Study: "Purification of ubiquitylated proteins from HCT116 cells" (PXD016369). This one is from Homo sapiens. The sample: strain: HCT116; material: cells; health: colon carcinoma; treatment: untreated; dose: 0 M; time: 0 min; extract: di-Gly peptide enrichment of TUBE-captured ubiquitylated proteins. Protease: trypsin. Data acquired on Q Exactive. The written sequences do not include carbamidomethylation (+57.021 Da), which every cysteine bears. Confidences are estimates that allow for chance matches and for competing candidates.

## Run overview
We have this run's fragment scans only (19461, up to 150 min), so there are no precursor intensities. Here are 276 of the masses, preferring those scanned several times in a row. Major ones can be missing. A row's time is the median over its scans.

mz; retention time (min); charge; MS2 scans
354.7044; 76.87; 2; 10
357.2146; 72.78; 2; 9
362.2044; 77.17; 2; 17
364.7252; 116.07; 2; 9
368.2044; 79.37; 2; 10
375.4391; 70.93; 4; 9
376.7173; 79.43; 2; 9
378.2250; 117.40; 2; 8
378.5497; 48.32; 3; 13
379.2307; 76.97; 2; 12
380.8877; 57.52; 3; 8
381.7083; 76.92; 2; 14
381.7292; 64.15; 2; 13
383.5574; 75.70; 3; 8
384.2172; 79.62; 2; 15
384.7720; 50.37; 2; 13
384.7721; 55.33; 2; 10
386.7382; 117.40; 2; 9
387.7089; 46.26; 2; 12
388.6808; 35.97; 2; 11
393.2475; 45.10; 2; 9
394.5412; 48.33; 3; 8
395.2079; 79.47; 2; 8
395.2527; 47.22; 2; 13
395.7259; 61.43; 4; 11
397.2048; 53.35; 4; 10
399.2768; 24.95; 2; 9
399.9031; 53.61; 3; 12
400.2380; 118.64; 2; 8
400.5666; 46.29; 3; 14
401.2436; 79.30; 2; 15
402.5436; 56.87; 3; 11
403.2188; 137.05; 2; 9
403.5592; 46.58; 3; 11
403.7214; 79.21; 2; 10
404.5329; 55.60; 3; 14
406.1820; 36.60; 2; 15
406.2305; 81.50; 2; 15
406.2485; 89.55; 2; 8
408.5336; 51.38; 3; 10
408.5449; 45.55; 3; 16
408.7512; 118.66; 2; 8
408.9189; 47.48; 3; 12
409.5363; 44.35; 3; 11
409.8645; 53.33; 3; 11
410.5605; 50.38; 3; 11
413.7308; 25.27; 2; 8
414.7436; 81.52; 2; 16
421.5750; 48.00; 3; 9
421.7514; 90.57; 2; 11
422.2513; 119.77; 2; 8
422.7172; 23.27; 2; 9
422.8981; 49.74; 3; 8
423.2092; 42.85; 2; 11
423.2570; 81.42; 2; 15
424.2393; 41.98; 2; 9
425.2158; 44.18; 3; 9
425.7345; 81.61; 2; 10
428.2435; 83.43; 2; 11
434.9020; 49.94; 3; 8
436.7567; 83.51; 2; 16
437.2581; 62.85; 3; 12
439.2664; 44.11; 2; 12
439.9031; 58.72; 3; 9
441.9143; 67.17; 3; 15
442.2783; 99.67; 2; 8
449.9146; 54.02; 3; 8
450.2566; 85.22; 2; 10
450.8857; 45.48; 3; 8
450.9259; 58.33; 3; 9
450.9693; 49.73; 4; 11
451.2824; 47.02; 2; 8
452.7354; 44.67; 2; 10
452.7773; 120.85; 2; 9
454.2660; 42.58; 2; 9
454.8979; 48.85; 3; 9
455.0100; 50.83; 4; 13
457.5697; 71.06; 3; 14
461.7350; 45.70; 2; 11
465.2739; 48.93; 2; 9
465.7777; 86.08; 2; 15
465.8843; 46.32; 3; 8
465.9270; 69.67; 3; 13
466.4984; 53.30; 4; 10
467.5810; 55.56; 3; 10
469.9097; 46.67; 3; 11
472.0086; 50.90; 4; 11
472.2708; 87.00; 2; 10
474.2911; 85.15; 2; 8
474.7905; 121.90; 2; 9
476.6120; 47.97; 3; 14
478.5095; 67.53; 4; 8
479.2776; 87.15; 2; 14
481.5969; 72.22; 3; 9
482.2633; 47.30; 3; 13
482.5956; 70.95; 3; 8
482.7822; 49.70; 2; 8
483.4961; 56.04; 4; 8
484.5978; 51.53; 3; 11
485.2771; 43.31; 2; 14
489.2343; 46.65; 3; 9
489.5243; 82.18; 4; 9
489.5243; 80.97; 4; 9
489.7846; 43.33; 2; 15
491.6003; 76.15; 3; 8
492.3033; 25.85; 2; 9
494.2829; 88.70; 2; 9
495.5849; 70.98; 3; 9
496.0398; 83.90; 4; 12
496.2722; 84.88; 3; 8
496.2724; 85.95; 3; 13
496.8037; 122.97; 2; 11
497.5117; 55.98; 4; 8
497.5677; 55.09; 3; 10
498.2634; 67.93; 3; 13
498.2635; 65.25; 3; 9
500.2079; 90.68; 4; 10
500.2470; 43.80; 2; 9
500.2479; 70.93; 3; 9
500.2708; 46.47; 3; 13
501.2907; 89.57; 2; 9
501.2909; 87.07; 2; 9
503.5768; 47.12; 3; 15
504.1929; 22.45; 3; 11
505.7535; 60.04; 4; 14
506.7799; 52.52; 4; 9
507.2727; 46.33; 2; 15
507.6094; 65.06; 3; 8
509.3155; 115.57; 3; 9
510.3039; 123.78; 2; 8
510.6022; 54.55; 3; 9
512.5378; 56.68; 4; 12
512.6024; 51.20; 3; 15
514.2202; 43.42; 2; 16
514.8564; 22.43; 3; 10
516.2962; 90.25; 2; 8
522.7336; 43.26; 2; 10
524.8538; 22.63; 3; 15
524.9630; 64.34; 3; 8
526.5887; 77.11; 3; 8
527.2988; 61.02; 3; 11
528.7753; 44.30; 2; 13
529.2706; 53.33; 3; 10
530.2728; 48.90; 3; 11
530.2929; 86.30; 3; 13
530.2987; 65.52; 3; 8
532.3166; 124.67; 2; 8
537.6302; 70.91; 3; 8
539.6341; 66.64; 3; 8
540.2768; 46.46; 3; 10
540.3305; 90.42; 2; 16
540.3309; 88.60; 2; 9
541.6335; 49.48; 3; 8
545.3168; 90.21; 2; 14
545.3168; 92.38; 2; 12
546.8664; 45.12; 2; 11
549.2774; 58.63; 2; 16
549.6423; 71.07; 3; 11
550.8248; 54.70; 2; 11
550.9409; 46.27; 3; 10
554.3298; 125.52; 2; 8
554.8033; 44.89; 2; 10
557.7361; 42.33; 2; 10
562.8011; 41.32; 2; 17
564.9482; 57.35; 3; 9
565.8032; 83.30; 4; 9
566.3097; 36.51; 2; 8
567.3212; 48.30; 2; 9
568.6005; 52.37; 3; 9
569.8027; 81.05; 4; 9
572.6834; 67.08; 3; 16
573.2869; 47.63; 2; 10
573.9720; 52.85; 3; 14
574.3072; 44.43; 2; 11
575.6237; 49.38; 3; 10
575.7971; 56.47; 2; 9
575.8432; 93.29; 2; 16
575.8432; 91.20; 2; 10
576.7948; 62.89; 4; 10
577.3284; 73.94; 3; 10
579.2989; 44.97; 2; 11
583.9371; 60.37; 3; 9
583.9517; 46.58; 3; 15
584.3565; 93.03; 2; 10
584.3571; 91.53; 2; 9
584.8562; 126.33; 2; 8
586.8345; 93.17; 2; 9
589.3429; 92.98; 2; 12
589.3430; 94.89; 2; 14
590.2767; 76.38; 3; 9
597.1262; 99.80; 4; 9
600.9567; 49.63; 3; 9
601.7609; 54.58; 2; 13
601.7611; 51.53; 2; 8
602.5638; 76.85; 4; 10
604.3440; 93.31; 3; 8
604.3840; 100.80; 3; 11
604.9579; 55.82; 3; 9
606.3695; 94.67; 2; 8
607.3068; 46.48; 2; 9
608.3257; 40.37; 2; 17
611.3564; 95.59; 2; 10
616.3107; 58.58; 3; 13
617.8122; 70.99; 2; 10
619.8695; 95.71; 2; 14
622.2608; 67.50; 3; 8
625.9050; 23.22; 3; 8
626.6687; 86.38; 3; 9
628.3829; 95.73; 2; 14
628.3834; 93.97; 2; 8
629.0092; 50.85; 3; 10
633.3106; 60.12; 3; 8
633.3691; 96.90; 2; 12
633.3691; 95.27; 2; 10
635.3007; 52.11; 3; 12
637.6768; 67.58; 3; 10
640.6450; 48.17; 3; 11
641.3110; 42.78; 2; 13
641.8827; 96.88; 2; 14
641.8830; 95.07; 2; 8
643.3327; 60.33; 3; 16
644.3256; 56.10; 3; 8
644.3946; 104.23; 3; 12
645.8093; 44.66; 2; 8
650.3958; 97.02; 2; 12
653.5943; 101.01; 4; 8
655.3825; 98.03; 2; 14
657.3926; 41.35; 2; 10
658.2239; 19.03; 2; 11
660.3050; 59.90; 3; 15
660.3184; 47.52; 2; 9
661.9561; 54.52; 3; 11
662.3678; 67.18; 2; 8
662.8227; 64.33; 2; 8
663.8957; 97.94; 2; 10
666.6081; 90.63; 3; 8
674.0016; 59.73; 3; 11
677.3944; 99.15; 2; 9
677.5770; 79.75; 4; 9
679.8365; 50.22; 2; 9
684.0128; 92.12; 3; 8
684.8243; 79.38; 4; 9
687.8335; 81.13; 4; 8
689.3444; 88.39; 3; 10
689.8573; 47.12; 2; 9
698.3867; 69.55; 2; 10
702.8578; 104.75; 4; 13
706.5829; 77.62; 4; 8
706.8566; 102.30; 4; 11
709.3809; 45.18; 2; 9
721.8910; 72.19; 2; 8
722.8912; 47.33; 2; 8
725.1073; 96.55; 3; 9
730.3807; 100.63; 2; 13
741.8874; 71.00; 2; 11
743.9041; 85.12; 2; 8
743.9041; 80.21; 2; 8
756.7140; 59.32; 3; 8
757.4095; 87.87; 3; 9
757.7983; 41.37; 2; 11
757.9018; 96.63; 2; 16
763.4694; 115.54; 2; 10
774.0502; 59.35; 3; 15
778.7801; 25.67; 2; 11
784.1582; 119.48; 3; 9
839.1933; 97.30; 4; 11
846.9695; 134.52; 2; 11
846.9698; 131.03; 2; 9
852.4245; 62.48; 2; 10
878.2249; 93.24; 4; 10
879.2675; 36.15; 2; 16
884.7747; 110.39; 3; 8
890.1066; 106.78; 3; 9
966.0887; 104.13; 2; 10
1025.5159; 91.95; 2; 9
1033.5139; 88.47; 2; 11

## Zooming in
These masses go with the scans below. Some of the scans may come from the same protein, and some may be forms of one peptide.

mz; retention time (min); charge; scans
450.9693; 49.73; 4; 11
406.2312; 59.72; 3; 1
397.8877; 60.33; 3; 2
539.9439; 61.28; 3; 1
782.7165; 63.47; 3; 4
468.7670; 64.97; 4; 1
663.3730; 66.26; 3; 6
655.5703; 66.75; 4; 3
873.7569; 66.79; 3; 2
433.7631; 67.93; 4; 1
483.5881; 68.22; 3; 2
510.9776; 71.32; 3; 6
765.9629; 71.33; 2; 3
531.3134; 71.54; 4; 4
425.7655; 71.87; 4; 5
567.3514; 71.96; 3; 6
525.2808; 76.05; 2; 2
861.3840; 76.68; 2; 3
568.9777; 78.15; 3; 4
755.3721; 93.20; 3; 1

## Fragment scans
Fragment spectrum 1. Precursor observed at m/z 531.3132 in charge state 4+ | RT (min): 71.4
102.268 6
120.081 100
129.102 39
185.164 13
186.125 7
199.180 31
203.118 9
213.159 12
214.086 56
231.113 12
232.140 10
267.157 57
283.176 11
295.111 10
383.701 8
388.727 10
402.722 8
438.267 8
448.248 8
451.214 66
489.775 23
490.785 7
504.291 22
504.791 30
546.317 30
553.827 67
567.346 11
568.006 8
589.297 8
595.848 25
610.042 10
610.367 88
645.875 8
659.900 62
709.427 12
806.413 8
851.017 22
Likeliest peptide: FM(+15.99)KPGKVVLVLAGRYSGRK, probability 90%
Source protein: Large ribosomal subunit protein eL27 (RPL27, P61353)
Peak identities:
- Imm-F, 120.081
- y1-H2O, 129.102
- int(VL-CO), 185.164
- int(GK), 186.125
- int(VL), 213.159
- b2-CH4SO, 231.113
- int(KPG), 283.176
- b2, 295.111
- b7++, 402.722
- y9++, 504.291
- y10++, 553.827
- y16+++, 567.346
- y17+++, 610.042
- y11++, 610.367
- y12++, 659.900
- y13++, 709.427
- y7-NH3, 806.413

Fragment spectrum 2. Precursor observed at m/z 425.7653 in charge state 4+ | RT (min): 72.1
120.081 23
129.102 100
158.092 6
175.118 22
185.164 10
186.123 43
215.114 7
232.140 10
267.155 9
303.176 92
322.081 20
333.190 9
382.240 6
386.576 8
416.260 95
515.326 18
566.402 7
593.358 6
Likeliest peptide: GKFMKPGKVVLVLAGR, probability 90%
Source protein: Large ribosomal subunit protein eL27 (RPL27, P61353)
Peak identities:
- Imm-F, 120.081
- y1-NH3, 158.092
- y1, 175.118
- b2, 186.123
- y2-NH3, 215.114
- y2, 232.140
- y3, 303.176
- b3, 333.190
- y4, 416.260
- y5, 515.326
- b11++, 593.358

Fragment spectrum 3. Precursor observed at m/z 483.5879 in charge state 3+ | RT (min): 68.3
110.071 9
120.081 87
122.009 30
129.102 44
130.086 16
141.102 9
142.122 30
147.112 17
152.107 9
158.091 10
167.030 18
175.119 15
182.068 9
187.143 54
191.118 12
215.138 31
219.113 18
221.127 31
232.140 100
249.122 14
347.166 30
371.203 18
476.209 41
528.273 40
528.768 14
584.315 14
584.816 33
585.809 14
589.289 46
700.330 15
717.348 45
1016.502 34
Likeliest peptide: no reliable match

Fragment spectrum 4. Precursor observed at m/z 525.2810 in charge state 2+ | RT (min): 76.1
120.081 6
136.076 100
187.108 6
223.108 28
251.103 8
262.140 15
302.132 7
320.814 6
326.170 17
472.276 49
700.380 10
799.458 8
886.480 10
Likeliest peptide: YSVDIPLDK, probability 98%
Source protein: Large ribosomal subunit protein eL27 (RPL27, P61353)
Peak identities:
- Imm-Y, 136.076
- int(SV), 187.108
- a2, 223.108
- b2, 251.103
- y2, 262.140
- int(SVD), 302.132
- int(DIP), 326.170
- y4, 472.276
- y6, 700.380
- y7, 799.458
- y8, 886.480

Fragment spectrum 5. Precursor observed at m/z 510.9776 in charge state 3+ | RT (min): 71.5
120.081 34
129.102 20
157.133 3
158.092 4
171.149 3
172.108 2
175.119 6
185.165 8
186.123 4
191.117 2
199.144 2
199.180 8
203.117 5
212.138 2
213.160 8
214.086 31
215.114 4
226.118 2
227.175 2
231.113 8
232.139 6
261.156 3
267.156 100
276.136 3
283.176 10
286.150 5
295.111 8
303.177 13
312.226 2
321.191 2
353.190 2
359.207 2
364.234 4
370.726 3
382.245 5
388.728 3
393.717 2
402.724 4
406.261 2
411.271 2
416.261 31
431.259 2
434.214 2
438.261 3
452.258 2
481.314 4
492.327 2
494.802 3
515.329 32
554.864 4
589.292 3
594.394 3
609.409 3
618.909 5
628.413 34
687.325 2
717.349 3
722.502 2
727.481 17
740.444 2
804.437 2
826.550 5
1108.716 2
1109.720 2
Relative to scan 2, the neutral mass is about 169.12 Da lighter. The peaks in common include that scan's y1, y2, y3, y4 and y5.
Likeliest peptide: FM(+15.99)KPGKVVLVLAGR, probability 99%
Source protein: Large ribosomal subunit protein eL27 (RPL27, P61353)
Peak identities:
- Imm-F, 120.081
- y1-NH3, 158.092
- int(VV-CO), 171.149
- y1, 175.119
- int(VL-CO), 185.165
- int(GK), 186.123
- int(VV), 199.144
- int(VL), 213.160
- y2-NH3, 215.114
- b2-CH4SO, 231.113
- y2, 232.139
- int(M(+15.99)K), 276.136
- int(KPG), 283.176
- y3-NH3, 286.150
- b2, 295.111
- y3, 303.177
- int(VVL), 312.226
- b6++, 353.190
- b3-CH4SO, 359.207
- int(PGKV), 382.245
- b7-H2O++, 393.717
- b7++, 402.724
- int(KPGK), 411.271
- y4, 416.261
- b8++, 452.258
- int(PGKVV), 481.314
- y5, 515.329
- y11++, 554.864
- int(PGKVVL), 594.394
- y12++, 618.909
- y6, 628.413
- y7, 727.481
- b7-CH4SO, 740.444
- b7, 804.437
- y8, 826.550
- y11, 1108.716
- y11 isotope, 1109.720

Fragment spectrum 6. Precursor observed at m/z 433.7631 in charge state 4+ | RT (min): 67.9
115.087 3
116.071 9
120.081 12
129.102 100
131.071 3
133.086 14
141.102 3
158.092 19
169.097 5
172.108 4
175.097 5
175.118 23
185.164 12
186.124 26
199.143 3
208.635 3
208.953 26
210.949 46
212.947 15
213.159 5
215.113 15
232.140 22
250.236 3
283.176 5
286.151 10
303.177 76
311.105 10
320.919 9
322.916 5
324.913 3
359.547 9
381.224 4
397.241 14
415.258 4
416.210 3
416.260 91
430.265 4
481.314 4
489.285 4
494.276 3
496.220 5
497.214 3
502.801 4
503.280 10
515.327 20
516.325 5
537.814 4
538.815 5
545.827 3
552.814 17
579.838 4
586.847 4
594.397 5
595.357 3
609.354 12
Compared with scan 2, the neutral mass is about 31.99 Da heavier. Shared peaks include that scan's b2, y1, y2, y3, y4 and y5. Moved by the same mass, divided by the ion's charge: scan 2's b11++ to 609.354.
Likeliest peptide: GKFM(+31.99)KPGKVVLVLAGR, probability 85%
Source protein: Large ribosomal subunit protein eL27 (RPL27, P61353)
Peak identities:
- Imm-F, 120.081
- y1-NH3, 158.092
- b2-NH3, 169.097
- y1, 175.118
- int(VL-CO), 185.164
- b2, 186.124
- int(VV), 199.143
- y4++, 208.635
- int(VL), 213.159
- y2-NH3, 215.113
- y2, 232.140
- int(KPG), 283.176
- y3-NH3, 286.151
- y3, 303.177
- int(FM(+31.99)), 311.105
- y4, 416.260
- int(PGKVV), 481.314
- b9-H2O++, 494.276
- b4, 496.220
- b9++, 503.280
- y5, 515.327
- b10++, 552.814
- int(PGKVVL), 594.397
- b11++, 609.354

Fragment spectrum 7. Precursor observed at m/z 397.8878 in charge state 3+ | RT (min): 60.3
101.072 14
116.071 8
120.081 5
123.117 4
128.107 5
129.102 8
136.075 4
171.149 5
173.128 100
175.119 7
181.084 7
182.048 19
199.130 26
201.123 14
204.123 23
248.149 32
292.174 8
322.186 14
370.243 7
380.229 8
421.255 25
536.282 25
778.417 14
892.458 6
Likeliest peptide: TVVNK(+114.04)DVFR, probability 99%
Source protein: Large ribosomal subunit protein eL27 (RPL27, P61353)
Peak identities:
- Imm-F, 120.081
- a2, 173.128
- y1, 175.119
- b2, 201.123
- y2, 322.186
- y3, 421.255
- y4, 536.282
- y5, 778.417
- y6, 892.458

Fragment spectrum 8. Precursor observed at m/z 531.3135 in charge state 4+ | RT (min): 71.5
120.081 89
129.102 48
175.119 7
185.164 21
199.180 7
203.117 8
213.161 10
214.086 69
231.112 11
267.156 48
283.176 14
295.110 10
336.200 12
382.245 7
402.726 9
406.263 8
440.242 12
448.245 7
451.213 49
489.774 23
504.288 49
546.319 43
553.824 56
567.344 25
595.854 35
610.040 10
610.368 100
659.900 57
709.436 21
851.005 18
Same precursor as scan 1 and at about the same time. Recurring here: that scan's b7++, y9++, y10++, y11++, y12++, y13++, y16+++ and y17+++.
Likeliest peptide: FM(+15.99)KPGKVVLVLAGRYSGRK, probability 90%
Source protein: Large ribosomal subunit protein eL27 (RPL27, P61353)
Peak identities:
- Imm-F, 120.081
- y1-H2O, 129.102
- int(VL-CO), 185.164
- int(VL), 213.161
- b2-CH4SO, 231.112
- int(KPG), 283.176
- b2, 295.110
- int(PGKV), 382.245
- b7++, 402.726
- y9++, 504.288
- y10++, 553.824
- y16+++, 567.344
- y17+++, 610.040
- y11++, 610.368
- y12++, 659.900
- y13++, 709.436

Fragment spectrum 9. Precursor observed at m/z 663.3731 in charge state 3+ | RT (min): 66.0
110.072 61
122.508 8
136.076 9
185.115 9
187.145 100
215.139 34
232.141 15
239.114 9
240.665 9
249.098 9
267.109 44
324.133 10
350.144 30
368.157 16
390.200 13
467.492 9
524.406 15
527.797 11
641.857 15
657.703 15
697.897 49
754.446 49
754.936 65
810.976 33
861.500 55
Likeliest peptide: (+42.01)-SHTILLVQPTK(+114.04)RPEGR, probability 90%
Source protein: Enhancer of rudimentary homolog (ERH, P84090)
Peak identities:
- Imm-H, 110.072
- int(TI-CO), 187.145
- int(TI), 215.139
- y2, 232.141
- a2, 239.114
- b2-H2O, 249.098
- b2, 267.109
- b3-H2O, 350.144
- b3, 368.157
- y8++, 527.797
- precursor-NH3+++, 657.703
- y11++, 697.897
- y12++, 754.446
- y13++, 810.976
- y14++, 861.500

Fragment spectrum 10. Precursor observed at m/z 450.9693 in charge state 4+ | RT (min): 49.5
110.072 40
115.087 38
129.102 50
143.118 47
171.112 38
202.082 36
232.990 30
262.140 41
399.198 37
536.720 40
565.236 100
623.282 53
Likeliest peptide: VAASNIVQM(+15.99)K(+114.04)DDHDK, probability 90%
Source protein: Proteasome subunit beta type-2 (PSMB2, P49721)
Peak identities:
- Imm-H, 110.072
- y1-H2O, 129.102
- a2, 143.118
- b2, 171.112
- int(SN), 202.082
- y2, 262.140
- y3, 399.198
- y8-NH3++, 565.236
- y9++, 623.282

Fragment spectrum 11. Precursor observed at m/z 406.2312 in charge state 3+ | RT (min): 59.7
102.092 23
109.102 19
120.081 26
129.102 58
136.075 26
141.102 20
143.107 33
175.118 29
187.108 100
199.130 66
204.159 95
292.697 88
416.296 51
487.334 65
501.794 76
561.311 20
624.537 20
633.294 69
Likeliest peptide: DVFRDPALKR, probability 99%
Source protein: Large ribosomal subunit protein eL27 (RPL27, P61353)
Peak identities:
- Imm-F, 120.081
- y1, 175.118
- a2, 187.108
- y5++, 292.697
- y3, 416.296
- y4, 487.334
- y8++, 501.794
- b5, 633.294

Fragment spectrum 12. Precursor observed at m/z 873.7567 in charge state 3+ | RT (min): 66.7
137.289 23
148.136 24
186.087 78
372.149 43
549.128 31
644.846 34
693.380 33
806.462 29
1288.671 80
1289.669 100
Likeliest peptide: NAGEIGEM(+15.99)K(+114.04)DGVPEGAQLQGPVHR, probability 60%
Source protein: Isoform 2 of Y-box-binding protein 3 (YBX3, P16989-2), if the peptide is right
Peak identities:
- b2, 186.087
- b4, 372.149
- y12++, 644.846
- y6, 693.380
- y7, 806.462
- y12, 1288.671
- y12 isotope, 1289.669

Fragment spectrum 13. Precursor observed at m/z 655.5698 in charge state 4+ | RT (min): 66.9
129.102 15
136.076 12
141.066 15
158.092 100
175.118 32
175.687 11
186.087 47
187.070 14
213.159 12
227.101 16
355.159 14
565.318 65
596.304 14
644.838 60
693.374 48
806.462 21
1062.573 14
Likeliest peptide: NAGEIGEM(+15.99)K(+114.04)DGVPEGAQLQGPVHR, probability 90%
Source protein: Isoform 2 of Y-box-binding protein 3 (YBX3, P16989-2)
Peak identities:
- a2, 158.092
- y1, 175.118
- b2, 186.087
- int(GE), 187.070
- int(PE), 227.101
- int(PEGA), 355.159
- y5, 565.318
- int(PEGAQL), 596.304
- y12++, 644.838
- y6, 693.374
- y7, 806.462
- y10, 1062.573

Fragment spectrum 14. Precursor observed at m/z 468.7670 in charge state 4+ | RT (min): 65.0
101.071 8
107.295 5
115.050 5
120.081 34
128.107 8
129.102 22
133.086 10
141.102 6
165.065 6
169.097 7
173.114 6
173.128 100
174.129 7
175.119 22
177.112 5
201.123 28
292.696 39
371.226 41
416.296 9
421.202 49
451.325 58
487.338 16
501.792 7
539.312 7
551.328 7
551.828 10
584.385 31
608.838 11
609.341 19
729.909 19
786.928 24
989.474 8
Relative to scan 11, the neutral mass is about 655.37 Da heavier. The peaks in common include scan 11's y1, y3, y4, y5++ and y8++.
Likeliest peptide: TVVNK(+114.04)DVFRDPALKR, probability 99%
Source protein: Large ribosomal subunit protein eL27 (RPL27, P61353)
Peak identities:
- Imm-F, 120.081
- int(PA-CO), 141.102
- int(PA), 169.097
- a2, 173.128
- a2 isotope, 174.129
- y1, 175.119
- b2, 201.123
- y5++, 292.696
- y3, 416.296
- y4, 487.338
- y8++, 501.792
- y9++, 551.328
- y5, 584.385
- y10++, 608.838
- y11++, 729.909
- y12++, 786.928

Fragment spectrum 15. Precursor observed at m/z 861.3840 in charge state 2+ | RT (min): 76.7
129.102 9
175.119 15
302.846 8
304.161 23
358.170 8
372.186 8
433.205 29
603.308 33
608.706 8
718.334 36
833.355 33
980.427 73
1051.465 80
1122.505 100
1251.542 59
Likeliest peptide: (+42.01)-ADK(+114.04)EAAFDDAVEER, probability 99%
Source protein: Histone-binding protein RBBP4 (RBBP4, Q09028)
Peak identities:
- y1, 175.119
- y2, 304.161
- int(DK(+114.04)), 358.170
- int(K(+114.04)E), 372.186
- y3, 433.205
- y5, 603.308
- y6, 718.334
- y7, 833.355
- y8, 980.427
- y9, 1051.465
- y10, 1122.505
- y11, 1251.542

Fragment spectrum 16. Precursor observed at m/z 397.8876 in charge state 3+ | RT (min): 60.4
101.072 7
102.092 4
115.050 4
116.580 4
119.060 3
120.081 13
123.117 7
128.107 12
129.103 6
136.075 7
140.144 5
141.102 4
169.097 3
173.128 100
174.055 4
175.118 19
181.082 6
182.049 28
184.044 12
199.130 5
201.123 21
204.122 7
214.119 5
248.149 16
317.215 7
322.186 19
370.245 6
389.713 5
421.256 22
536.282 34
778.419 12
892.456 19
The same precursor as scan 7 and at about the same time. Shared peaks include scan 7's b2, y1, y2, y3, y4, y5 and y6.
Likeliest peptide: TVVNK(+114.04)DVFR, probability 99%
Source protein: Large ribosomal subunit protein eL27 (RPL27, P61353)
Peak identities:
- Imm-F, 120.081
- a2, 173.128
- y1, 175.118
- b2, 201.123
- int(VN), 214.119
- y2, 322.186
- y5++, 389.713
- y3, 421.256
- y4, 536.282
- y5, 778.419
- y6, 892.456

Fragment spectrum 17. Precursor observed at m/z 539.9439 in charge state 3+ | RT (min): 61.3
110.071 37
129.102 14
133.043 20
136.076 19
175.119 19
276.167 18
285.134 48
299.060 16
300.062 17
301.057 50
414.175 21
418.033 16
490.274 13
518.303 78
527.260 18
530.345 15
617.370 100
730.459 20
Likeliest peptide: FHEICSNLVK(+114.04)TR, probability 99%
Source protein: ADP-ribosylation factor-like protein 6-interacting protein 1 (ARL6IP1, Q15041)
Peak identities:
- Imm-H, 110.071
- Imm-C(cam), 133.043
- y1, 175.119
- y2, 276.167
- b2, 285.134
- b3, 414.175
- y3, 518.303
- b4, 527.260
- y4, 617.370
- y5, 730.459

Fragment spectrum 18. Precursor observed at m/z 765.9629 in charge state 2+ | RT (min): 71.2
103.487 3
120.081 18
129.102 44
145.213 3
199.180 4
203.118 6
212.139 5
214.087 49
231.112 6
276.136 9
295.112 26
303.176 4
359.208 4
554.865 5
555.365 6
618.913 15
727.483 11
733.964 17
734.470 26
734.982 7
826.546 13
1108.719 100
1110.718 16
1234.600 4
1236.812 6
The same neutral mass as scan 5, at another charge and at about the same time. Shared peaks include that scan's b2, y3, y7, y8, y11, y11++ and y12++.
Likeliest peptide: FM(+15.99)KPGKVVLVLAGR, probability 90%
Source protein: Large ribosomal subunit protein eL27 (RPL27, P61353)
Peak identities:
- Imm-F, 120.081
- b2-CH4SO, 231.112
- int(M(+15.99)K), 276.136
- b2, 295.112
- y3, 303.176
- b3-CH4SO, 359.208
- y11++, 554.865
- y11++ isotope, 555.365
- y12++, 618.913
- y7, 727.483
- precursor-CH4SO++, 733.964
- precursor-CH4SO++ isotope, 734.470
- y8, 826.546
- y11, 1108.719
- y12, 1236.812

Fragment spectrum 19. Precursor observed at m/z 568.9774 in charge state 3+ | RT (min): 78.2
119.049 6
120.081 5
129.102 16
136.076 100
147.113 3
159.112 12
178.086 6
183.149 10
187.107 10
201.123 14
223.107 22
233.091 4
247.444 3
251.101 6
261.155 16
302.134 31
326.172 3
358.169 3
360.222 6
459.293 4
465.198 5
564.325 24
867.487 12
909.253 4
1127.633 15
Likeliest peptide: YSVDIPLDK(+114.04)TVVNK, probability 99%
Source protein: Large ribosomal subunit protein eL27 (RPL27, P61353)
Peak identities:
- y1-H2O, 129.102
- Imm-Y, 136.076
- y1, 147.113
- int(SV-CO), 159.112
- int(SV), 187.107
- int(TV), 201.123
- a2, 223.107
- b2-H2O, 233.091
- b2, 251.101
- y2, 261.155
- int(SVD), 302.134
- int(DIP), 326.172
- int(DK(+114.04)), 358.169
- y3, 360.222
- y4, 459.293
- b4, 465.198
- y9++, 564.325
- y9, 1127.633

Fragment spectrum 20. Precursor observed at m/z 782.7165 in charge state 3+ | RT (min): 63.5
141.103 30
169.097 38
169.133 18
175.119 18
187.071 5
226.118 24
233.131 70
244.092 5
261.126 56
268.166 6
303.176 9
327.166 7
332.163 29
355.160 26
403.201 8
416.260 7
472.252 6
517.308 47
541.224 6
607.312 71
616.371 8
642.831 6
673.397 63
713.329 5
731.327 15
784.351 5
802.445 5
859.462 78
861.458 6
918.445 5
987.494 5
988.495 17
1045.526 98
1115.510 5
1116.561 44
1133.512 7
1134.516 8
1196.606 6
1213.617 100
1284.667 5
Likeliest peptide: M(+15.99)LAAK(+114.04)SADGSAPAGEGEGVTLQR, probability 99%
Source protein: Large neutral amino acids transporter small subunit 1 (SLC7A5, Q01650)
Peak identities:
- int(AP-CO), 141.103
- int(AP), 169.097
- y1, 175.119
- int(AD), 187.071
- int(PAG), 226.118
- a2, 233.131
- int(ADG), 244.092
- b2, 261.126
- b3-CH4SO, 268.166
- y2, 303.176
- int(SAPA), 327.166
- b3, 332.163
- int(PAGE), 355.160
- b4, 403.201
- y3, 416.260
- int(AAK(+114.04)S), 472.252
- y4, 517.308
- int(PAGEGE), 541.224
- y12++, 607.312
- y5, 616.371
- y13++, 642.831
- y6, 673.397
- y7, 802.445
- y8, 859.462
- y9, 988.495
- y10, 1045.526
- b11-H2O, 1115.510
- y11, 1116.561
- b11, 1133.512
- b11 isotope, 1134.516
- y12, 1213.617

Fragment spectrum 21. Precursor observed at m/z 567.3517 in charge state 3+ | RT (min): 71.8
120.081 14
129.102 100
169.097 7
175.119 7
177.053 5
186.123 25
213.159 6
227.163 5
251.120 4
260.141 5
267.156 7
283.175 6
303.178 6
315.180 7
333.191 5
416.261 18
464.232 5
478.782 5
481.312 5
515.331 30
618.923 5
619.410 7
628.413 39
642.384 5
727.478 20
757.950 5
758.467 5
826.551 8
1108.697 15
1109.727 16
Same neutral mass as scan 2, at another charge and at about the same time. The peaks in common include scan 2's b2, b3, y1, y3, y4 and y5.
Likeliest peptide: GKFMKPGKVVLVLAGR, probability 99%
Source protein: Large ribosomal subunit protein eL27 (RPL27, P61353)
Peak identities:
- Imm-F, 120.081
- b2-NH3, 169.097
- y1, 175.119
- b2, 186.123
- int(VL), 213.159
- int(MK), 260.141
- int(KPG), 283.175
- y3, 303.178
- b3-H2O, 315.180
- b3, 333.191
- y4, 416.261
- b4, 464.232
- int(PGKVV), 481.312
- y5, 515.331
- y6, 628.413
- y7, 727.478
- y8, 826.551

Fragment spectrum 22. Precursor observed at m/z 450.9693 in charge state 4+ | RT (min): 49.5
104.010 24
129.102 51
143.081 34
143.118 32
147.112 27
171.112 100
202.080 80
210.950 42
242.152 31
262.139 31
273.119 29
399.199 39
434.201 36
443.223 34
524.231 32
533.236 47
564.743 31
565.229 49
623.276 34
Same precursor as scan 10 and at about the same time. The peaks in common include scan 10's b2, y2, y3 and y9++.
Likeliest peptide: VAASNIVQM(+15.99)K(+114.04)DDHDK, probability 99%
Source protein: Proteasome subunit beta type-2 (PSMB2, P49721)
Peak identities:
- y1-H2O, 129.102
- int(AA), 143.081
- a2, 143.118
- y1, 147.112
- b2, 171.112
- int(SN), 202.080
- b3, 242.152
- y2, 262.139
- int(ASN), 273.119
- y3, 399.199
- b5, 443.223
- y8-H2O++, 564.743
- y8-NH3++, 565.229
- y9++, 623.276

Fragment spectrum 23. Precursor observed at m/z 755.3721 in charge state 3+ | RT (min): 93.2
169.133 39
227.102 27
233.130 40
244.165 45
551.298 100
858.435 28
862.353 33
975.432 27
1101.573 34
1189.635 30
Likeliest peptide: M(+15.99)LEDLEDLTSPEEFK(+114.04)LPK, probability 60%
Source protein: Suppressor of fused homolog (SUFU, Q9UMX1), if the peptide is right
Peak identities:
- int(PE), 227.102
- a2, 233.130
- y2, 244.165
- y8++, 551.298
- int(PEEFK(+114.04)L), 858.435
- b7, 862.353
- b8, 975.432

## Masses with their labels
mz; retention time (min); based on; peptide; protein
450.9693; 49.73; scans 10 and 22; VAASNIVQM(+15.99)K(+114.04)DDHDK; PSMB2
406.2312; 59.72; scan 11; DVFRDPALKR; RPL27
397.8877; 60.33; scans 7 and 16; TVVNK(+114.04)DVFR; RPL27
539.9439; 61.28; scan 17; FHEICSNLVK(+114.04)TR; ARL6IP1
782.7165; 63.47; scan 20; M(+15.99)LAAK(+114.04)SADGSAPAGEGEGVTLQR; SLC7A5
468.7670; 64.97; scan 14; TVVNK(+114.04)DVFRDPALKR; RPL27
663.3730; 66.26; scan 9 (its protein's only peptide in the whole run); (+42.01)-SHTILLVQPTK(+114.04)RPEGR; ERH (rests on one peptide)
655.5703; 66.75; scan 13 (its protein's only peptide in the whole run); NAGEIGEM(+15.99)K(+114.04)DGVPEGAQLQGPVHR; YBX3 (rests on one peptide)
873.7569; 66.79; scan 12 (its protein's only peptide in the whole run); NAGEIGEM(+15.99)K(+114.04)DGVPEGAQLQGPVHR (uncertain); YBX3, if the peptide is right (rests on one peptide)
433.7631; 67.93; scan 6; GKFM(+31.99)KPGKVVLVLAGR; RPL27
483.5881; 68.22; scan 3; no label; -
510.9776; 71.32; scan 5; FM(+15.99)KPGKVVLVLAGR; RPL27
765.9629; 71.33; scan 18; FM(+15.99)KPGKVVLVLAGR; RPL27
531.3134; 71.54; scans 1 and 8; FM(+15.99)KPGKVVLVLAGRYSGRK; RPL27
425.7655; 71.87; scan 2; GKFMKPGKVVLVLAGR; RPL27
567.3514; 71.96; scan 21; GKFMKPGKVVLVLAGR; RPL27
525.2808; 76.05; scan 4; YSVDIPLDK; RPL27
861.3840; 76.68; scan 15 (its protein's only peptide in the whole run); (+42.01)-ADK(+114.04)EAAFDDAVEER; RBBP4 (rests on one peptide)
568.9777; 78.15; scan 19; YSVDIPLDK(+114.04)TVVNK; RPL27
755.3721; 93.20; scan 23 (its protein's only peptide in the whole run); M(+15.99)LEDLEDLTSPEEFK(+114.04)LPK (uncertain); SUFU, if the peptide is right (rests on one peptide)

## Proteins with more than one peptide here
- Scans 1, 2, 4, 5, 6, 7, 8, 11, 14, 16, 18, 19 and 21: 8 peptides of Large ribosomal subunit protein eL27 (RPL27, P61353). These scans cover residues 2-22 and 85-108 of its 136 residues.